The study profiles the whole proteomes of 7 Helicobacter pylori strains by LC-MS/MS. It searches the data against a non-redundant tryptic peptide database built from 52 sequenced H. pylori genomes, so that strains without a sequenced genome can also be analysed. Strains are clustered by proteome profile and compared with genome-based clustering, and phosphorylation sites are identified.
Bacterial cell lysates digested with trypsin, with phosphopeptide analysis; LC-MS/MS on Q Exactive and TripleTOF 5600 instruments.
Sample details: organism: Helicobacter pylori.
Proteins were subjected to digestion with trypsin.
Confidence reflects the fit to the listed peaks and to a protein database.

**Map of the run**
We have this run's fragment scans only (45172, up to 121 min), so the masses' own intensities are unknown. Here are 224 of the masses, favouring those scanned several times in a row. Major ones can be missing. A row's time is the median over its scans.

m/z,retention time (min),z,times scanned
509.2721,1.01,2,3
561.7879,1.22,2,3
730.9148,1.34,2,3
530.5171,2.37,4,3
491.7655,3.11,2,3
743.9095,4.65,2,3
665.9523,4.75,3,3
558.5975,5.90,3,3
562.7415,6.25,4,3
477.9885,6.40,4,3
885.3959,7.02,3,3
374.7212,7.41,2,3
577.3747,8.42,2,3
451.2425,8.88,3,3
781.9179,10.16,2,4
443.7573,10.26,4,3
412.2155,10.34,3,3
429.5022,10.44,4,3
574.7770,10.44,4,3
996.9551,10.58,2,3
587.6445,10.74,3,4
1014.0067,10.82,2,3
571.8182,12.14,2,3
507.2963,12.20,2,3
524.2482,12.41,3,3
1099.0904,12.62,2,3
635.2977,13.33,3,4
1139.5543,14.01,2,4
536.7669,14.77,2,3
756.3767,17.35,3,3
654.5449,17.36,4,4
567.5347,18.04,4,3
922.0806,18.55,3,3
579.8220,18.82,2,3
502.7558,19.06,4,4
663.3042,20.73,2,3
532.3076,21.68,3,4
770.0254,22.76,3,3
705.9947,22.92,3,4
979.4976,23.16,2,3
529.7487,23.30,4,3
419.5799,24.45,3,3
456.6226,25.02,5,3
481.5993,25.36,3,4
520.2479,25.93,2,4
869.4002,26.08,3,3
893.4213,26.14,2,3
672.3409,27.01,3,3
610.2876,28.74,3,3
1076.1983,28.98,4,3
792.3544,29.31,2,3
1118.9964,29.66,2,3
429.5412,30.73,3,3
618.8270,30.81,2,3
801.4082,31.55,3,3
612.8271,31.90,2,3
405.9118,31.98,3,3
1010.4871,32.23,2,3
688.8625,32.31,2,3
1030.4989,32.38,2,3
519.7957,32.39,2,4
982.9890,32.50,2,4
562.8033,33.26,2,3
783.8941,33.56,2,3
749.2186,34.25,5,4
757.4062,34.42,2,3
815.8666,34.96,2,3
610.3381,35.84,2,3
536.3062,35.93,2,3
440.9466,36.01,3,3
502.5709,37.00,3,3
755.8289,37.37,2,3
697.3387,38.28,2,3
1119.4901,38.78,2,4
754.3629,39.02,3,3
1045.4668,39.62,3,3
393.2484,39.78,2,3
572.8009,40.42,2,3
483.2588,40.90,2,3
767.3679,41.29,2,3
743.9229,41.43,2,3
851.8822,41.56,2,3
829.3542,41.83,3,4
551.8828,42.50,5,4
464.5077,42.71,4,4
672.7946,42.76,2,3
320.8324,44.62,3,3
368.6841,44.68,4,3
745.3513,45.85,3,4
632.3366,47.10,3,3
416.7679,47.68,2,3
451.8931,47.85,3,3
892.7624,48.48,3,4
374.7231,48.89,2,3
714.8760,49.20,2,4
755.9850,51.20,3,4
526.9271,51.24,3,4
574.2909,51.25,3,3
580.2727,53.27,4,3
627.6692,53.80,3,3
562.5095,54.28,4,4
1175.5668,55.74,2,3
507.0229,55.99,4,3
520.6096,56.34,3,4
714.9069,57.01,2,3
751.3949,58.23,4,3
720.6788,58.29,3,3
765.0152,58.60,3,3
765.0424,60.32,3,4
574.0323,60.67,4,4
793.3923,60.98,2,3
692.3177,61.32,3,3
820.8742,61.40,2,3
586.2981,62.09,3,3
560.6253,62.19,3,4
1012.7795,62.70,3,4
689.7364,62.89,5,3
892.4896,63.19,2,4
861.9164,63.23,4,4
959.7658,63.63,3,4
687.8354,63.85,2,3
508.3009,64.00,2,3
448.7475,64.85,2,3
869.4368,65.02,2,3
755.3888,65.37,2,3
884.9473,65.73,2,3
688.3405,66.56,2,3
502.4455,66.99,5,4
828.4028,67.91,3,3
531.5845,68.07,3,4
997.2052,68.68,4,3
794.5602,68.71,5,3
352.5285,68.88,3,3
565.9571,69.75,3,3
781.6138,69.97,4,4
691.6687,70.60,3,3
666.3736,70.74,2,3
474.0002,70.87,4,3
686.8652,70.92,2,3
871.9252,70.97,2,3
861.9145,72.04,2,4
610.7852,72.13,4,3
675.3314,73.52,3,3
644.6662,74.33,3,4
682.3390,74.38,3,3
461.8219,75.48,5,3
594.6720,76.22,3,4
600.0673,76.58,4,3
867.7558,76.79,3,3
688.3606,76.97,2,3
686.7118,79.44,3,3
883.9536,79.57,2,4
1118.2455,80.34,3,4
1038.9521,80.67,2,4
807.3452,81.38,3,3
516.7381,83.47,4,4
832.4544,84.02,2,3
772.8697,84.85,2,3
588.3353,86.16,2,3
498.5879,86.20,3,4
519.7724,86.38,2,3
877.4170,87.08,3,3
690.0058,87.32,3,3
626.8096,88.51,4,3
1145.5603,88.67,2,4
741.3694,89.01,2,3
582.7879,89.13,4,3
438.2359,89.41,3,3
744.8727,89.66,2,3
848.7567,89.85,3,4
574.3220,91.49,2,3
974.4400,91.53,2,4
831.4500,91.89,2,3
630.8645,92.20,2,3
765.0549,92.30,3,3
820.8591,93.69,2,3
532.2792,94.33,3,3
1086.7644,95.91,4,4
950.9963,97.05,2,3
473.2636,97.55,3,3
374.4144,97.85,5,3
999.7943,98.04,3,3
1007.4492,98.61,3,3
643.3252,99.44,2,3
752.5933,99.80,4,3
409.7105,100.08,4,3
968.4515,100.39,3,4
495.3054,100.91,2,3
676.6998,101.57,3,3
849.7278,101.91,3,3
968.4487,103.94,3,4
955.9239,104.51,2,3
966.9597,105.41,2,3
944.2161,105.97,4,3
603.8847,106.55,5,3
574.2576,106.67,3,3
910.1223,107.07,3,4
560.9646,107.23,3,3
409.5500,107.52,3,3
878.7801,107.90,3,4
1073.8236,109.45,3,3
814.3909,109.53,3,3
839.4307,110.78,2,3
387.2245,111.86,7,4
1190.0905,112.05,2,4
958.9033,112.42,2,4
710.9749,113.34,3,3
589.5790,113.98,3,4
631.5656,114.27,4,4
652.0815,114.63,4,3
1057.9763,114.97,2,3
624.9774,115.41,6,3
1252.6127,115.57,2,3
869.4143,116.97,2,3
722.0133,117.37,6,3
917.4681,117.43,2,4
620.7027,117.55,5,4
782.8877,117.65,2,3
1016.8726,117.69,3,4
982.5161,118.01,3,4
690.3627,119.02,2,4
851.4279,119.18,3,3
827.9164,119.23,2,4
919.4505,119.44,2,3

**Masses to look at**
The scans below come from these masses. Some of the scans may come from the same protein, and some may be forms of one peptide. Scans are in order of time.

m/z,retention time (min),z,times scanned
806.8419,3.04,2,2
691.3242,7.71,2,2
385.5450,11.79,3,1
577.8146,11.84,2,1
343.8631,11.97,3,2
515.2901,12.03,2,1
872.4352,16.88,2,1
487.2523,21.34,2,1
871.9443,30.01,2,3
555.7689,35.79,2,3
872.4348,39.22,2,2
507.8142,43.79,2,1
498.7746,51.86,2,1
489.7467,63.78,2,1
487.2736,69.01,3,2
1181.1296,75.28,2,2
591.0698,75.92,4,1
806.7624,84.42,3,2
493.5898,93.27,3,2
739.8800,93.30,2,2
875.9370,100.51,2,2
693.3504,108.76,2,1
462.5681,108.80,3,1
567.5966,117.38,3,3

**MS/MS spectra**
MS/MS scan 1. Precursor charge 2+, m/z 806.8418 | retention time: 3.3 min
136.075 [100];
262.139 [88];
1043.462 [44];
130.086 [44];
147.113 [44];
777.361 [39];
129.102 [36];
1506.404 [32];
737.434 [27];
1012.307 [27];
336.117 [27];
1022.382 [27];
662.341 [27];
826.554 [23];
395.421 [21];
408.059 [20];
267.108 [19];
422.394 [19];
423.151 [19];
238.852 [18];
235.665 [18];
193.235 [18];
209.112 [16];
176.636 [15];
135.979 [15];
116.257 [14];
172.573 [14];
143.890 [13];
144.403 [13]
Fragment assignments: y1-18 129.102; y1-17 130.086; imm. Y 136.075; y1 147.113; y2 262.139; int. HE 267.108; b3 336.117; b4 423.151; y7 777.361; b9 1022.382; y9 1043.462
What it could be:
1) DGYSFHEDAESLDK: 99%
Source protein: Proline--tRNA ligase (proS, P56124)

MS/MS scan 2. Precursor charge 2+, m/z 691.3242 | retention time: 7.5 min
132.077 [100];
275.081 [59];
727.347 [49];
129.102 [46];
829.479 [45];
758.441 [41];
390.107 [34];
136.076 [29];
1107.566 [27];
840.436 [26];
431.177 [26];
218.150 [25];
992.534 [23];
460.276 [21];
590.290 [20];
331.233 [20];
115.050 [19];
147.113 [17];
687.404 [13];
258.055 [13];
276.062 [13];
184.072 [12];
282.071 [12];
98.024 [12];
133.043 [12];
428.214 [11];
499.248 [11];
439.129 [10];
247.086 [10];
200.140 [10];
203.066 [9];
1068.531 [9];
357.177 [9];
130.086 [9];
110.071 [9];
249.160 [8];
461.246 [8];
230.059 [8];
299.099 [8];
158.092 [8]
Fragment assignments: y1-18 129.102; y1-17 130.086; imm. C(cam) 133.043; imm. Y 136.076; y1 147.113; y2-18 200.140; y2 218.150; a2 247.086; b2-17 258.055; b2 275.081; y3 331.233; int. NIE 357.177; b3 390.107; int. ANIE 428.214; int. C(+57.02)DY 439.129; y4 460.276; y6 687.404; y7 758.441; y8 829.479; y9 992.534; y10 1107.566
What it could be:
1) NC(+57.02)DYAANIEIAK: 99%
Source protein: Proline--tRNA ligase (proS, P56124)

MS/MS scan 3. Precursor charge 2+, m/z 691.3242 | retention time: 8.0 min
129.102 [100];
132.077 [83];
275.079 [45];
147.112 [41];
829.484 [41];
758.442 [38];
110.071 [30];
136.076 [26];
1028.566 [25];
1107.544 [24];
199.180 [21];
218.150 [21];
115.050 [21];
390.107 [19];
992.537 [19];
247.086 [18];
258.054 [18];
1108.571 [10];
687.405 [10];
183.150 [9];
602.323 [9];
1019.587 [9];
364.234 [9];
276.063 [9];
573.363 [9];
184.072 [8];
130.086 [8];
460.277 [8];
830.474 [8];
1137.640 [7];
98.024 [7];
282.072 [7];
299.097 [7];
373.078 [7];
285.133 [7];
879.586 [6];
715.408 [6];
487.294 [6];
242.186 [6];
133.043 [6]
The same precursor as scan 2. Recurring here: that scan's b3, y1, y2, y4, y6, y7, y8 and y9.
Fragment assignments: y1-18 129.102; y1-17 130.086; imm. C(cam) 133.043; imm. Y 136.076; y1 147.112; y2 218.150; a2 247.086; b2-17 258.054; b2 275.079; int. C(+57.02)D 276.063; b3-17 373.078; b3 390.107; y4 460.277; y5 573.363; y6 687.405; y7 758.442; y8 829.484; y9 992.537
What it could be:
1) NC(+57.02)DYAANIEIAK: 99%
Source protein: Proline--tRNA ligase (proS, P56124)

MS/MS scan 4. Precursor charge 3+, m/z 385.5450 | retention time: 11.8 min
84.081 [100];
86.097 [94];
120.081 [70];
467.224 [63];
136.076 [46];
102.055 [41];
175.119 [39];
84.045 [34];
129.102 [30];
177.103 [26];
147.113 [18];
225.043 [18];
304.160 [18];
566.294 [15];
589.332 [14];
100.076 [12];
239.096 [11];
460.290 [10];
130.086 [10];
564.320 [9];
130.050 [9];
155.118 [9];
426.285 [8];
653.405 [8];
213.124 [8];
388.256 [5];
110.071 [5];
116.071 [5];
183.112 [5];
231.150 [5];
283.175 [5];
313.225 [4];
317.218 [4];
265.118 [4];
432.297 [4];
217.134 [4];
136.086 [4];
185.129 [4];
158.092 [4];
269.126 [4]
Fragment assignments: imm. E-18 84.045; imm. K-17 84.081; imm. L/I 86.097; imm. E 102.055; imm. F 120.081; imm. Y 136.076; y1-17 158.092; y1 175.119; int. LA 185.129; y2 304.160; b3 313.225; a4 432.297; b4 460.290; y3 467.224; y4 566.294; b5 589.332
What it could be:
1) KLAFEVYER: 99%
Source protein: Proline--tRNA ligase (proS, P56124)

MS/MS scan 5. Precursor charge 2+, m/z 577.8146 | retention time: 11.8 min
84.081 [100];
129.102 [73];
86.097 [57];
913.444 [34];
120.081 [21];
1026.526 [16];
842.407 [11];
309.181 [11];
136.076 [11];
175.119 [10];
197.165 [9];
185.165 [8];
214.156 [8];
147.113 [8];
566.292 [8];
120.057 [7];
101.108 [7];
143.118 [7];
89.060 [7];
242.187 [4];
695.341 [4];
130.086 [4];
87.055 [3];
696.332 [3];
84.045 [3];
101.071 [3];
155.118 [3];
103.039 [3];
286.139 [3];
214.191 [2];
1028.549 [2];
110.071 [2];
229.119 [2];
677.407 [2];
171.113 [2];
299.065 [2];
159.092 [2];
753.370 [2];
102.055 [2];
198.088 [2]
Fragment assignments: imm. E-18 84.045; imm. K-17 84.081; imm. L/I 86.097; a1 101.108; imm. E 102.055; imm. F 120.081; imm. Y 136.076; y1 175.119; a2 214.191; b2 242.187; y4 566.292; y5 695.341; y6 842.407; y7 913.444; y8 1026.526
What it could be:
1) KLAFEVYER: 99%
Source protein: Proline--tRNA ligase (proS, P56124)

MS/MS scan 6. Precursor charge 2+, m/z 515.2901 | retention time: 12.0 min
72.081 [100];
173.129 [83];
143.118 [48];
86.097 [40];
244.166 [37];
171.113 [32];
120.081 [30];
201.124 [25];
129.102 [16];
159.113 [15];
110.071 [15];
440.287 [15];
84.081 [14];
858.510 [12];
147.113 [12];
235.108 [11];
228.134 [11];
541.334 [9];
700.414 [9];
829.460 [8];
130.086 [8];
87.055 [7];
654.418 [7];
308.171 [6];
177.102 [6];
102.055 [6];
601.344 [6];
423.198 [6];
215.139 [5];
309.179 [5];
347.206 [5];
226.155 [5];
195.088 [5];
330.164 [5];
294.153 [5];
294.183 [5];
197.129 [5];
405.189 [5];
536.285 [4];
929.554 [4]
Fragment assignments: imm. V 72.081; imm. K-17 84.081; imm. L/I 86.097; imm. E 102.055; imm. H 110.071; imm. F 120.081; y1-18 129.102; y1-17 130.086; y1 147.113; a2 173.129; int. GH 195.088; b2 201.124; y2 294.183; int. GHI 308.171; b3 330.164; int. EVGH 423.198; y5 601.344; y6 700.414; y7 829.460
What it could be:
1) SLEVGHIFK: 99%
Source protein: Proline--tRNA ligase (proS, P56124)
Looks chimeric with: VAGFITPVPK [z=2] - b2 171.113; b3 228.134; y2 244.166; y4 440.287; y5 541.334; y6 654.418; y8 858.510

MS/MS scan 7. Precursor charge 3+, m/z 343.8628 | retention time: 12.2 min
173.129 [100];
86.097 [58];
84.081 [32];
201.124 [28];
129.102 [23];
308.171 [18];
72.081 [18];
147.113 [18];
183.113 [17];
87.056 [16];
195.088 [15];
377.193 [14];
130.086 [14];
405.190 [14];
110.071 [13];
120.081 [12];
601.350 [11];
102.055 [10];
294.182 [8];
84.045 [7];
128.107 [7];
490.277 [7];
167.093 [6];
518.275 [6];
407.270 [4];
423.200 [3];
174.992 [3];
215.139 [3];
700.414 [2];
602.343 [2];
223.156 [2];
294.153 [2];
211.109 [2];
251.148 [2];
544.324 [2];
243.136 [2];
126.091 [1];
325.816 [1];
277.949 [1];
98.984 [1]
Same neutral mass as scan 6, in a different charge state and at about the same time. Shared peaks include that scan's b2, y1, y2, y5 and y6.
Fragment assignments: imm. V 72.081; imm. E-18 84.045; imm. K-17 84.081; imm. L/I 86.097; imm. E 102.055; imm. H 110.071; imm. F 120.081; y1-18 129.102; y1-17 130.086; y1 147.113; int. GH-28 167.093; a2 173.129; b2-18 183.113; int. GH 195.088; b2 201.124; int. LE-28 215.139; int. HI-28 223.156; int. LE 243.136; int. HI 251.148; y2 294.182; int. GHI 308.171; y3 407.270; int. EVGH 423.200; y4 544.324; y5 601.350; y6 700.414
What it could be:
1) SLEVGHIFK: 99%
Source protein: Proline--tRNA ligase (proS, P56124)

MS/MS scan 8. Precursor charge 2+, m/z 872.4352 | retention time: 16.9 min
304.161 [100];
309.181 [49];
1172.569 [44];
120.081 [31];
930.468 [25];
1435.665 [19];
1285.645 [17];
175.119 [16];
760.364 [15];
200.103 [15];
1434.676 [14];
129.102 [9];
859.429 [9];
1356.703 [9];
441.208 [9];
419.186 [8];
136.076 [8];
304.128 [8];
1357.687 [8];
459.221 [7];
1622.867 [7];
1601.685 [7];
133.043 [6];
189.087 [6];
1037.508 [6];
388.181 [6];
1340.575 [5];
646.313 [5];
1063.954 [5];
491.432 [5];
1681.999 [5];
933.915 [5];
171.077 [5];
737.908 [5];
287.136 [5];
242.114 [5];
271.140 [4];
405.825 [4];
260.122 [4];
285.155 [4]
Fragment assignments: b2-18 171.077; y1 175.119; b2 189.087; int. AQ 200.103; b3-18 242.114; b3 260.122; int. AQA 271.140; int. AVN 285.155; y2-17 287.136; y2 304.161; b4 388.181; y3 419.186; b5-18 441.208; b5 459.221; y5 646.313; y6 760.364; y7 859.429; y8 930.468; y10 1172.569; y11 1285.645; y12 1356.703
What it could be:
1) TSAQAINQAVNNLN(+0.98)ER: 99%
Source protein: HopQ (hopQ, Q3KRW4)

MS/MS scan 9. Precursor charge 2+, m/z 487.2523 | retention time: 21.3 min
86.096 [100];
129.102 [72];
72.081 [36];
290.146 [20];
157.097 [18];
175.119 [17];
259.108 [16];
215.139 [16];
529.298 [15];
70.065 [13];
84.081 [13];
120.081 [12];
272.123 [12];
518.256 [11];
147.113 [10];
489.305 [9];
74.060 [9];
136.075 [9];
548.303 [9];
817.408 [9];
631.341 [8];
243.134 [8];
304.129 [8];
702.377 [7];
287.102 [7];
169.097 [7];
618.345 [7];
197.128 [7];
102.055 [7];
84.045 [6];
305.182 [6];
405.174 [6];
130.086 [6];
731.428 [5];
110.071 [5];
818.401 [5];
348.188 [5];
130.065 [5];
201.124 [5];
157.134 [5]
Fragment assignments: imm. V 72.081; imm. L/I 86.096; a2 129.102; b2 157.097; y1 175.119; b3 272.123; y2 290.146; y3 405.174; y4 518.256; y5 631.341; y6 702.377; y7 817.408
What it could be:
1) GVDALLDDR: 99%
Source protein: Proline--tRNA ligase (proS, P56124)

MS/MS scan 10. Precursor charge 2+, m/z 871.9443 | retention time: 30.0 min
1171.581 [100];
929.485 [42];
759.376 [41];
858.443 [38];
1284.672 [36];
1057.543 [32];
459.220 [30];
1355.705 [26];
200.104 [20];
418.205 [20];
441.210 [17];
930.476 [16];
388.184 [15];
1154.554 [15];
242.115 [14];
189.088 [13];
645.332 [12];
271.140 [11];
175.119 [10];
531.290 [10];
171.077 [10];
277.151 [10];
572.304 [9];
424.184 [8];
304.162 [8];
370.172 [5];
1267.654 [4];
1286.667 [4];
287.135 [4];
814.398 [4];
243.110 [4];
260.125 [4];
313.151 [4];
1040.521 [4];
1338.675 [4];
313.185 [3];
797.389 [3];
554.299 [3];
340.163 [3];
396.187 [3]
Relative to scan 8, the neutral mass is about 0.98 Da lighter. Recurring here: scan 8's b2, b3, b4, b5, y1 and y2. Shifted by that mass: that scan's y3 to 418.205, y5 to 645.332, y6 to 759.376, y7 to 858.443, y8 to 929.485.
Fragment assignments: b2-18 171.077; y1 175.119; b2 189.088; int. AQ 200.104; b3-18 242.115; int. NQ 243.110; b3 260.125; int. AQA 271.140; y2-17 287.135; y2 304.162; int. QAI 313.185; b4-18 370.172; b4 388.184; y3 418.205; b5-18 441.210; b5 459.220; y4 531.290; b6-18 554.299; b6 572.304; y5 645.332; y6 759.376; y7 858.443; y8 929.485; y9-17 1040.521; y9 1057.543; y10-17 1154.554; y10 1171.581; y11 1284.672; y12-17 1338.675; y12 1355.705
What it could be:
1) TSAQAINQAVNNLNER: 99%
Source protein: HopQ (hopQ, Q3KRW4)

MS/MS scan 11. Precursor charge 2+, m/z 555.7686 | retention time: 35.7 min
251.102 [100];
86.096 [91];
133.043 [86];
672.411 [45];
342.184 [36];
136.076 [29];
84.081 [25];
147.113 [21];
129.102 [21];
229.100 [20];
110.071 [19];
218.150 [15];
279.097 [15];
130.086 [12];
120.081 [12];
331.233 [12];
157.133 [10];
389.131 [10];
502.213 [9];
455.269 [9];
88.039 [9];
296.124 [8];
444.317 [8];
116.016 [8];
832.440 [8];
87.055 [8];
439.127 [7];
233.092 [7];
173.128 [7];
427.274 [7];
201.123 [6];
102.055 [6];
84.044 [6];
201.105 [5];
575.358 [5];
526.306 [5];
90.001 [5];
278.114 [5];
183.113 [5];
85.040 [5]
Fragment assignments: imm. K-17 84.081; imm. L/I 86.096; a1 88.039; y1-18 129.102; y1-17 130.086; imm. C(cam) 133.043; imm. Y 136.076; y1 147.113; int. PM-28 201.105; y2-17 201.123; y2 218.150; int. PM 229.100; a2 251.102; b2 279.097; y3 331.233; int. PML 342.184; int. C(+57.02)PM 389.131; b3 439.127; y4 444.317; int. PMLI 455.269; int. C(+57.02)PML 502.213; int. PMLIA 526.306; y5 575.358; y6 672.411; y7 832.440
What it could be:
1) DYC(+57.02)PMLIAK: 99%
Source protein: HopQ (hopQ, Q3KRW4)

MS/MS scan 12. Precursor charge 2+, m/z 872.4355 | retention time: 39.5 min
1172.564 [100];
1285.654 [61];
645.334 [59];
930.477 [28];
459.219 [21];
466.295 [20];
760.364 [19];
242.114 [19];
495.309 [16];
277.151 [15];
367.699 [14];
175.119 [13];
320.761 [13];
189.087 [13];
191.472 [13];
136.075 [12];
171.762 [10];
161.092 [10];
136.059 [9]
The same precursor as scan 8, but 23 min later. A modification may sit on another residue here, which would move the fragments between the two sites. Recurring here: scan 8's b2, b5, y1, y6, y8, y10 and y11.
Fragment assignments: a2 161.092; y1 175.119; b2 189.087; b3-18 242.114; b5 459.219; y5 645.334; y6 760.364; y8 930.477; y10 1172.564; y11 1285.654
What it could be:
1) TSAQAINQAVN(+0.98)NLNER: 80%
2) TSAQAINQAVNN(+0.98)LNER: 5%
The doubt is over which residue is modified.
Source protein: HopQ (hopQ, Q3KRW4)

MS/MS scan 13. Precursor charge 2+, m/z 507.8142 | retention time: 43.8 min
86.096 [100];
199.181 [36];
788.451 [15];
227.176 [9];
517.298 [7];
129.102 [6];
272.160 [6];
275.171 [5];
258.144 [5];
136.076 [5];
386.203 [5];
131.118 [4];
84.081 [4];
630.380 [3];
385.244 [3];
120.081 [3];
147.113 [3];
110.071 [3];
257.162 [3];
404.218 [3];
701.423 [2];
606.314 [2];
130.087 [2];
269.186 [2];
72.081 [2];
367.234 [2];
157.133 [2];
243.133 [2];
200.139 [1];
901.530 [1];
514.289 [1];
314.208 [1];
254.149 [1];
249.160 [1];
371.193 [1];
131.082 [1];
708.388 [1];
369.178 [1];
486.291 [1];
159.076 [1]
Fragment assignments: imm. K-17 84.081; imm. L/I 86.096; y1-18 129.102; y1-17 130.087; int. SA-28 131.082; y1 147.113; int. SA 159.076; a2 199.181; b2 227.176; int. LE 243.133; int. LSA-18 254.149; y2-18 257.162; y2-17 258.144; int. LSA 272.160; y2 275.171; b3 314.208; b4-18 367.234; int. LEQ 371.193; b4 385.244; y3-18 386.203; y3 404.218; y4 517.298; y5 630.380; y6 701.423; y7 788.451; y8 901.530
What it could be:
1) LLSAILEQK: 99%
Source protein: Proline--tRNA ligase (proS, P56124)

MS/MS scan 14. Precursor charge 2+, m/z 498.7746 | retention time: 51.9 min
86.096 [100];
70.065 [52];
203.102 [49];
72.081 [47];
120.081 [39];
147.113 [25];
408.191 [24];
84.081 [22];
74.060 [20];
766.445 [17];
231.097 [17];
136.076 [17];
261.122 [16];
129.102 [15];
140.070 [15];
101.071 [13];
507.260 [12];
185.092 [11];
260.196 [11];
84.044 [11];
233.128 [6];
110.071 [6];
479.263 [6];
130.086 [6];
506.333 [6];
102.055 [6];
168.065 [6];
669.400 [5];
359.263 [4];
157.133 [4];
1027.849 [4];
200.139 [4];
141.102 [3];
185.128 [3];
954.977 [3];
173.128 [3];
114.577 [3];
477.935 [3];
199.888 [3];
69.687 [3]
Fragment assignments: imm. P 70.065; imm. V 72.081; a1 74.060; imm. E-18 84.044; imm. K-17 84.081; imm. L/I 86.096; imm. E 102.055; imm. F 120.081; y1-18 129.102; y1-17 130.086; imm. Y 136.076; y1 147.113; a2 203.102; b2 231.097; int. PY-28 233.128; y2 260.196; int. PY 261.122; y3 359.263; int. PYF 408.191; y4 506.333; int. PYFV 507.260; y5 669.400; y6 766.445
What it could be:
1) TEPYFVLK: 99%
Source protein: Proline--tRNA ligase (proS, P56124)

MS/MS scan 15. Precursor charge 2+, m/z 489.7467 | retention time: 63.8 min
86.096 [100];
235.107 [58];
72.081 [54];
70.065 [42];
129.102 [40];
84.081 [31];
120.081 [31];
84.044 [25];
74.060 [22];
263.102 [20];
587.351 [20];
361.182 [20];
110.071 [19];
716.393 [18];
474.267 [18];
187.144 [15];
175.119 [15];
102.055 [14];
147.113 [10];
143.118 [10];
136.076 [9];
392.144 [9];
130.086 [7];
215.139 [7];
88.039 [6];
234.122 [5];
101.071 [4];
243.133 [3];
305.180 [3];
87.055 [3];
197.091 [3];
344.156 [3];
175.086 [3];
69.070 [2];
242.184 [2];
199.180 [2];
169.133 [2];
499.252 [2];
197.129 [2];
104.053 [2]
Fragment assignments: imm. E-18 84.044; imm. L/I 86.096; a1 88.039; imm. E 102.055; imm. F 120.081; y1 175.119; int. EL-28 215.139; a2 235.107; int. EL 243.133; b2 263.102; y3-17 344.156; y3 361.182; b3 392.144; y4 474.267; y5 587.351; y6 716.393
What it could be:
1) DFELIGER: 80%
Source protein: Proline--tRNA ligase (proS, P56124), if the peptide is right

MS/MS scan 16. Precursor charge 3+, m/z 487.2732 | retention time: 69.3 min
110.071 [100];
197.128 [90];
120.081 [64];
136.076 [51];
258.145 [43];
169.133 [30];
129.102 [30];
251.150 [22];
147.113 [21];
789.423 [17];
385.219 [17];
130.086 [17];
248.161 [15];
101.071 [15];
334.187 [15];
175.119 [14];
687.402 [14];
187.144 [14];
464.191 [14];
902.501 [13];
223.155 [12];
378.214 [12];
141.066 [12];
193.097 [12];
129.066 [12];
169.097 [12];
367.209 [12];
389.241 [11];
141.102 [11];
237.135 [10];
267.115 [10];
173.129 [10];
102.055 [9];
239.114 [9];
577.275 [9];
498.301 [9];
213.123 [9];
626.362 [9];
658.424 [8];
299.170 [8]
Fragment assignments: imm. Q 101.071; imm. H 110.071; y1-18 129.102; y1-17 130.086; imm. Y 136.076; y1 147.113; a2 197.128; int. HL-28 223.155; int. VH 237.135; int. HT 239.114; y2 248.161; int. HL 251.150; int. PVH 334.187; y3-18 367.209; y3 385.219; y4 498.301; y5 626.362; y6 789.423; y7 902.501
What it could be:
1) (-17.03)-QLPVHLYQIHTK: 99%
Source protein: Proline--tRNA ligase (proS, P56124)

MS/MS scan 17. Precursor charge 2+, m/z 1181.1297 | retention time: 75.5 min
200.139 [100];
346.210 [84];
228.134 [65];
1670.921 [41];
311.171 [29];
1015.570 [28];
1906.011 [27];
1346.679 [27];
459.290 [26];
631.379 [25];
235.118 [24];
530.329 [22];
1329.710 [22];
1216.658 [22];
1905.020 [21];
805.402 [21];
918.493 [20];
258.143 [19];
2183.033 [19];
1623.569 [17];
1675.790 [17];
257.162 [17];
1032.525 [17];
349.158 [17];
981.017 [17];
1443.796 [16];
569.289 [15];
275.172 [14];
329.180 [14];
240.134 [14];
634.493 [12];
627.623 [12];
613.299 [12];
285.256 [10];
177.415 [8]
Fragment assignments: a2 200.139; b2 228.134; int. PH 235.118; y2-18 257.162; y2-17 258.143; y2 275.172; b3-18 311.171; b3 329.180; y3 346.210; y4 459.290; y5 530.329; y6 631.379; b7 805.402; b8 918.493; y10 1015.570; b9 1032.525; y12 1216.658; b12 1346.679; y14 1443.796; y16 1670.921; y18 1905.020; y18 M+1 1906.011
What it could be:
1) NITQPHNLNLNSPSSLTALAQK: 99%
Source protein: a variant or close relative of HopQ (hopQ, Q3KRW4)

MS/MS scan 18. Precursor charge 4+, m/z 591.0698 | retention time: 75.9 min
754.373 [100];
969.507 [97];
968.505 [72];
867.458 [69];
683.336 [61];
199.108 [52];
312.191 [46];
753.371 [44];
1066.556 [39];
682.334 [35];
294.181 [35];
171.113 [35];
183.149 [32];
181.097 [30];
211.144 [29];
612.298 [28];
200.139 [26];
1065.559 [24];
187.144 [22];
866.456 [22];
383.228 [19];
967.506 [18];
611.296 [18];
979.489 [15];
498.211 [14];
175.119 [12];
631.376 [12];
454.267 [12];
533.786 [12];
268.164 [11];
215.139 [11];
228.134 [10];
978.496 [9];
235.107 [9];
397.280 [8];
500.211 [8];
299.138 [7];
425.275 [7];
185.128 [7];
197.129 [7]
Fragment assignments: a2 200.139; b2 228.134; y6 631.376
What it could be:
1) NITQPHNLNLNSPSSLTALAQK: 60%
Source protein: a variant or close relative of HopQ (hopQ, Q3KRW4), if the peptide is right

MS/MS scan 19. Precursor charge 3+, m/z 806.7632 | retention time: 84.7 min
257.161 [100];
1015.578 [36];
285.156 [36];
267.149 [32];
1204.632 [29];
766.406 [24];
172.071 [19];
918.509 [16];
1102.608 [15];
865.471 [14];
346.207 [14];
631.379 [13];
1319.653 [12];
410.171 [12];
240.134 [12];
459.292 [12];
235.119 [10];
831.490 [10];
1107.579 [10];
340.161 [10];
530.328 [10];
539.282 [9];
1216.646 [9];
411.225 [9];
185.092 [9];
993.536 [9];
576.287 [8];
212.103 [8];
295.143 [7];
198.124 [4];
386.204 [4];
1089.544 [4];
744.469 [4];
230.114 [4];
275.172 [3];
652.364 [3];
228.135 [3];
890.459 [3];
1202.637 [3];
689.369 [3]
Compared with scan 17, the neutral mass is about 57.02 Da heavier. The peaks in common include that scan's y2, y3, y4, y5, y6, y10 and y12. Shifted by that mass: that scan's b2 to 285.156, b3 to 386.204, b9 to 1089.544.
Fragment assignments: b1 172.071; int. SP 185.092; int. TQ-18 212.103; int. NL 228.135; int. TQ 230.114; int. PH 235.119; a2 257.161; b2-18 267.149; y2 275.172; b2 285.156; y3 346.207; b3 386.204; y4 459.292; y5 530.328; int. PHNLN 576.287; y6 631.379; int. PHNLNL 689.369; y7 744.469; y8 831.490; y10 1015.578; b9 1089.544; y11 1102.608; b10 1202.637; y12 1216.646
What it could be:
1) (+57.02)-NITQPHNLNLNSPSSLTALAQK: 90%
Source protein: a variant or close relative of HopQ (hopQ, Q3KRW4)

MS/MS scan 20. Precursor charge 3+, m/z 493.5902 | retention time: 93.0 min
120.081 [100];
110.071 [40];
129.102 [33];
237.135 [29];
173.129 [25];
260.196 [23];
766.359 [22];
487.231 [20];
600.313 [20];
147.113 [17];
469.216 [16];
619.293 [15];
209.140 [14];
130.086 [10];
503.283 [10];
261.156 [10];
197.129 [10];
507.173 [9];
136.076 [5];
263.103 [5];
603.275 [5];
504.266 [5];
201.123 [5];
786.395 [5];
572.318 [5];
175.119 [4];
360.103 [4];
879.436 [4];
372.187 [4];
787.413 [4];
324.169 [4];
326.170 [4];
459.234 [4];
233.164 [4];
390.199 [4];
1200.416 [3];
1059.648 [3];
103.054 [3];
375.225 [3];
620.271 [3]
Fragment assignments: imm. H 110.071; imm. F 120.081; y1-18 129.102; y1-17 130.086; imm. Y 136.076; y1 147.113; a2 209.140; b2 237.135; y2 260.196; int. FD 263.103; b3 324.169; int. DED 360.103; y3 375.225; a4 459.234; b4-18 469.216; b4 487.231; y4 504.266; int. FDED 507.173; a5 572.318; b5 600.313; y5 619.293; y6 766.359; y7 879.436
What it could be:
1) HVSYIIFDEDLK: 99%
Source protein: Proline--tRNA ligase (proS, P56124)

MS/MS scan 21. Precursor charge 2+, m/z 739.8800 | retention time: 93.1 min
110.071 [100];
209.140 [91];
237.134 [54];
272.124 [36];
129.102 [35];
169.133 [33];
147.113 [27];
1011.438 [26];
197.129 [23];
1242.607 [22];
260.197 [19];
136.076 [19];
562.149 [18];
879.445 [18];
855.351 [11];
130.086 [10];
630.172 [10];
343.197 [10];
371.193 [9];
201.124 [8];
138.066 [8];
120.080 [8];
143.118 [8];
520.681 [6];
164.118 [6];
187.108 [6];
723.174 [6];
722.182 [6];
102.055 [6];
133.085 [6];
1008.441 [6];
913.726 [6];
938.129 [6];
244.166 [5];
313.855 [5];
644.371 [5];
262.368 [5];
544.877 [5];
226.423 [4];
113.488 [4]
The same neutral mass as scan 20, in a different charge state and at about the same time. Recurring here: scan 20's b2, y1, y2 and y7.
Fragment assignments: imm. E 102.055; imm. H 110.071; imm. F 120.080; y1-18 129.102; y1-17 130.086; imm. Y 136.076; y1 147.113; int. VS 187.108; a2 209.140; b2 237.134; y2 260.197; y7 879.445
What it could be:
1) HVSYIIFDEDLK: 90%
Source protein: Proline--tRNA ligase (proS, P56124)

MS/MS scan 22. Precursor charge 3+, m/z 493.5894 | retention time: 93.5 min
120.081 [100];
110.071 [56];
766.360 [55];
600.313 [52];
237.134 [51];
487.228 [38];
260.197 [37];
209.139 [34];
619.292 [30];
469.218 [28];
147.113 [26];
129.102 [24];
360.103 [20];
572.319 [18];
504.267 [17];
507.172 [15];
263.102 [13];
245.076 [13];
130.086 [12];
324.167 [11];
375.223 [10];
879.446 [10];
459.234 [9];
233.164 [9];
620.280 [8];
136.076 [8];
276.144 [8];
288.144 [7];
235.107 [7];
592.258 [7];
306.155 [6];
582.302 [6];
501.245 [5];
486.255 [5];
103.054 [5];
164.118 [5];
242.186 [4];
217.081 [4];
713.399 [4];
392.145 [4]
Same neutral mass as scan 21, in a different charge state and at about the same time. The peaks in common include that scan's b2, y1, y2 and y7.
Fragment assignments: imm. H 110.071; imm. F 120.081; y1-18 129.102; y1-17 130.086; imm. Y 136.076; y1 147.113; a2 209.139; int. DE-28 217.081; int. FD-28 235.107; b2 237.134; y2-18 242.186; int. DE 245.076; y2 260.197; int. FD 263.102; b3-18 306.155; b3 324.167; int. DED 360.103; y3 375.223; int. FDE 392.145; a4 459.234; b4-18 469.218; y4-18 486.255; b4 487.228; y4 504.267; int. FDED 507.172; a5 572.319; b5-18 582.302; b5 600.313; y5 619.292; b6 713.399; y6 766.360; y7 879.446
What it could be:
1) HVSYIIFDEDLK: 99%
Source protein: Proline--tRNA ligase (proS, P56124)

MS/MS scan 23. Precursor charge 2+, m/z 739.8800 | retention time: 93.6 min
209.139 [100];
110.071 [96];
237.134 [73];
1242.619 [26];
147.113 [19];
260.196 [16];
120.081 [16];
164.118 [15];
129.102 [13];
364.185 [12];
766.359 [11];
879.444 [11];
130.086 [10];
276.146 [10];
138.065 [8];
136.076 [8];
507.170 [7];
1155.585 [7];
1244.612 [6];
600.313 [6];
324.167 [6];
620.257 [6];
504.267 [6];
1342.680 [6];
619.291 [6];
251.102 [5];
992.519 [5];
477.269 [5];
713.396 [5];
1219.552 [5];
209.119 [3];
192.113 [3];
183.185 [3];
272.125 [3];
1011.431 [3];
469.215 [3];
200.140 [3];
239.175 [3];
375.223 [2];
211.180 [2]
The same precursor as scan 21. Recurring here: scan 21's b2, y1, y2 and y7.
Fragment assignments: imm. H 110.071; imm. F 120.081; y1-18 129.102; y1-17 130.086; imm. Y 136.076; y1 147.113; a2 209.139; b2 237.134; int. SY 251.102; y2 260.196; b3 324.167; int. SYI 364.185; y3 375.223; b4-18 469.215; int. SYII 477.269; y4 504.267; int. FDED 507.170; b5 600.313; y5 619.291; b6 713.396; y6 766.359; y7 879.444; y8 992.519; y9 1155.585; b10 1219.552; y10 1242.619
What it could be:
1) HVSYIIFDEDLK: 99%
Source protein: Proline--tRNA ligase (proS, P56124)

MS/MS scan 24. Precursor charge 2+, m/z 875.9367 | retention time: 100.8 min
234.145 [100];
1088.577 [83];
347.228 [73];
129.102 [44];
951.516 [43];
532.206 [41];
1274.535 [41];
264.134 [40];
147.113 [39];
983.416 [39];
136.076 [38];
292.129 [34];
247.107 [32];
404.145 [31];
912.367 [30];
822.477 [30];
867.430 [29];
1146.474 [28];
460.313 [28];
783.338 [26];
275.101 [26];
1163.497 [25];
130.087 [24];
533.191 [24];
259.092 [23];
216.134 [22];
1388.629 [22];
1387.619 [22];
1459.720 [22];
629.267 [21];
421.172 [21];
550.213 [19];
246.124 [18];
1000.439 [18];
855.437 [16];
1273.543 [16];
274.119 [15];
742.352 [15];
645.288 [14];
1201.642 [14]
Fragment assignments: y1-18 129.102; y1-17 130.087; imm. Y 136.076; y1 147.113; y2-18 216.134; y2 234.145; int. EE 259.092; a2 264.134; b2-18 274.119; b2-17 275.101; b2 292.129; y3 347.228; b3-17 404.145; b3 421.172; y4 460.313; b4-18 532.206; b4-17 533.191; b4 550.213; b5-18 645.288; b6-17 783.338; y7 822.477; precursor-17^2 867.430; b7-17 912.367; y8 951.516; b8-17 983.416; b8 1000.439; y9 1088.577; b9-17 1146.474; b9 1163.497; y10 1201.642; b10-18 1273.543; b10-17 1274.535; b11-17 1387.619; b11-17 M+1 1388.629
What it could be:
1) QYEEIHEAYQILSK: 99%
Source protein: a variant or close relative of HopQ (hopQ, Q3KRW4)

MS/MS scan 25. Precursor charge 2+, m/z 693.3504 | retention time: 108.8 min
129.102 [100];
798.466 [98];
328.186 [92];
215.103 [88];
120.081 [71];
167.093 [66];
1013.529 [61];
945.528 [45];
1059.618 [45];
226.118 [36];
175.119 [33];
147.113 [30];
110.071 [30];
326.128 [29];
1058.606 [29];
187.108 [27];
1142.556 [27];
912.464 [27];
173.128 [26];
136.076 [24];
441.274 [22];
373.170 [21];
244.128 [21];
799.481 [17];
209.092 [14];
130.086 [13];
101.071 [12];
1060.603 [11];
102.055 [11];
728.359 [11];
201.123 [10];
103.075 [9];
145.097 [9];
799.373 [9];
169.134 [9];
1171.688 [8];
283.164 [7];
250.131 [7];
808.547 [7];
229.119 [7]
Fragment assignments: imm. E 102.055; imm. F 120.081; y1 175.119; b2-18 226.118; b2 244.128; b3 373.170; y5 728.359; y7 912.464; y8 1013.529; y9 1142.556
What it could be:
1) DKETLAC(+57.02)FFVR: 98%
Source protein: Proline--tRNA ligase (proS, P56124)
Looks chimeric with: DVILFPAMRPVK [z=2] - y1 147.113; b2 215.103; b3 328.186; y7 798.466; y8 945.528; y9 1058.606

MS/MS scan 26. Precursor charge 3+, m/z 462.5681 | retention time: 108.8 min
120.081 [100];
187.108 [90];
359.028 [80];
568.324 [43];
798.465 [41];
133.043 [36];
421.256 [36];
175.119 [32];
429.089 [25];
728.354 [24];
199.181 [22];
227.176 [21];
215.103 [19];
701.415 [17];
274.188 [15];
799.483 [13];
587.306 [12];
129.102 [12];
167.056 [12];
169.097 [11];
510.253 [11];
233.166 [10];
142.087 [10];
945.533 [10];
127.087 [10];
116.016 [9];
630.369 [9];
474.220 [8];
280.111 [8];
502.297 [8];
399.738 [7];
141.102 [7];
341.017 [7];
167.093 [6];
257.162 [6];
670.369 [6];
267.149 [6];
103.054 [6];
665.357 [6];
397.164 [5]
Fragment assignments: imm. F 120.081; imm. C(cam) 133.043; y1 175.119; y2-17 257.162; y2 274.188; y3 421.256; b4 474.220; y4 568.324; b5 587.306; y5 728.354
What it could be:
1) DKETLAC(+57.02)FFVR: 99%
Source protein: Proline--tRNA ligase (proS, P56124)

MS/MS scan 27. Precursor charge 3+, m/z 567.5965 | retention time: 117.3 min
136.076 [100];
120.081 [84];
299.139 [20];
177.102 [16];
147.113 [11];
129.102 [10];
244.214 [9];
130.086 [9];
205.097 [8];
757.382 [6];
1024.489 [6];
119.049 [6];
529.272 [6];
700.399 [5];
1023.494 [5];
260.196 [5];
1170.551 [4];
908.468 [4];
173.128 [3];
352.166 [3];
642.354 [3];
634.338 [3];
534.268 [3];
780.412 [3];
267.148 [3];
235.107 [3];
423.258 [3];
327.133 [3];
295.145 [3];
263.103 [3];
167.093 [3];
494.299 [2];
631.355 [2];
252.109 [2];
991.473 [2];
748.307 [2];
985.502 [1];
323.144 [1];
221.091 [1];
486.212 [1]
Fragment assignments: imm. F 120.081; y1-18 129.102; y1-17 130.086; imm. Y 136.076; y1 147.113; int. GF-28 177.102; int. GF 205.097; int. YG 221.091; int. AY 235.107; int. NH 252.109; y2 260.196; int. FD 263.103; int. FF-28 267.148; int. FF 295.145; a2 299.139; int. NHA 323.144; b2 327.133; int. GFF 352.166; y3 423.258; int. YNHA 486.212; y4 494.299; y5 631.355; y7 908.468; y8 1023.494; y8 M+1 1024.489; y9 1170.551
What it could be:
1) YYGFFDYNHAYIK: 99%
Source protein: HopQ (hopQ, Q3KRW4)

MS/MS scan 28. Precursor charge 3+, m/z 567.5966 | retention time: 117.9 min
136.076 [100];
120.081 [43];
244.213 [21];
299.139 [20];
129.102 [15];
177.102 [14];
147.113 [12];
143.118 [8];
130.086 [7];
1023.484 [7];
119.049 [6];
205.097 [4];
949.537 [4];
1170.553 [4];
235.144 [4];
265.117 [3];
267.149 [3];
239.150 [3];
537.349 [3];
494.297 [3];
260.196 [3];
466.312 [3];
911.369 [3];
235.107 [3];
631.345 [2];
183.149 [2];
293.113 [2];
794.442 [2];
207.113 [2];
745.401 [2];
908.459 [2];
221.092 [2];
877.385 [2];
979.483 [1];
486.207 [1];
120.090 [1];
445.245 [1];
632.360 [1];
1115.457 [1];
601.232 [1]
Same precursor as scan 27. Shared peaks include scan 27's y1, y2, y4, y5, y7, y8 and y9.
Fragment assignments: imm. F 120.081; y1-18 129.102; y1-17 130.086; imm. Y 136.076; y1 147.113; int. GF-28 177.102; int. GF 205.097; int. AY-28 207.113; int. YG 221.092; int. AY 235.107; y2 260.196; a2 299.139; int. YNHA 486.207; y4 494.297; y5 631.345; y6 745.401; y7 908.459; y8 1023.484; y9 1170.553
What it could be:
1) YYGFFDYNHAYIK: 99%
Source protein: HopQ (hopQ, Q3KRW4)

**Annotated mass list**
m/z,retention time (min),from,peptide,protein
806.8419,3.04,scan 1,DGYSFHEDAESLDK,proS
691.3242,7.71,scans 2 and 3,NC(+57.02)DYAANIEIAK,proS
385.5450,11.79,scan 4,KLAFEVYER,proS
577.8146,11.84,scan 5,KLAFEVYER,proS
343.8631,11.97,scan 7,SLEVGHIFK,proS
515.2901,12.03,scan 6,SLEVGHIFK,proS
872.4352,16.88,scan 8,TSAQAINQAVNNLN(+0.98)ER,hopQ
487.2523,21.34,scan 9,GVDALLDDR,proS
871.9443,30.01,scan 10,TSAQAINQAVNNLNER,hopQ
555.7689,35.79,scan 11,DYC(+57.02)PMLIAK,hopQ
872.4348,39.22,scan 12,TSAQAINQAVN(+0.98)NLNER (site uncertain),hopQ
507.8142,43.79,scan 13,LLSAILEQK,proS
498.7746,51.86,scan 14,TEPYFVLK,proS
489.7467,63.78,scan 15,DFELIGER (uncertain),"proS, if the peptide is right"
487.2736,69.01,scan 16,(-17.03)-QLPVHLYQIHTK,proS
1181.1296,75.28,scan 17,NITQPHNLNLNSPSSLTALAQK,a variant or close relative of hopQ
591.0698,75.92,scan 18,NITQPHNLNLNSPSSLTALAQK (uncertain),"a variant or close relative of hopQ, if the peptide is right"
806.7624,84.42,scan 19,(+57.02)-NITQPHNLNLNSPSSLTALAQK,a variant or close relative of hopQ
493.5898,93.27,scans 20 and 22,HVSYIIFDEDLK,proS
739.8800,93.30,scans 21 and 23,HVSYIIFDEDLK,proS
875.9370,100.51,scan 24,QYEEIHEAYQILSK,a variant or close relative of hopQ
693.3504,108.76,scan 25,DKETLAC(+57.02)FFVR,proS
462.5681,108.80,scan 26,DKETLAC(+57.02)FFVR,proS
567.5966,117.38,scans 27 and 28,YYGFFDYNHAYIK,hopQ

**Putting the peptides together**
- Scans 1, 2, 3, 4, 5, 6, 7, 9, 13, 14, 16, 20, 21, 22, 23, 25 and 26: 10 peptides of Proline--tRNA ligase (proS, P56124). These scans cover residues 127-138, 159-172, 226-237, 272-279, 289-299, 349-360, 413-421, 456-464, 495-503 and 508-516 of its 577 residues. Scan 15 may belong here too.
- Scans 8, 10, 11, 12, 17, 19, 24, 27 and 28: 5 peptides of HopQ (hopQ, Q3KRW4) or of its close relatives. Scan 18 may belong here too.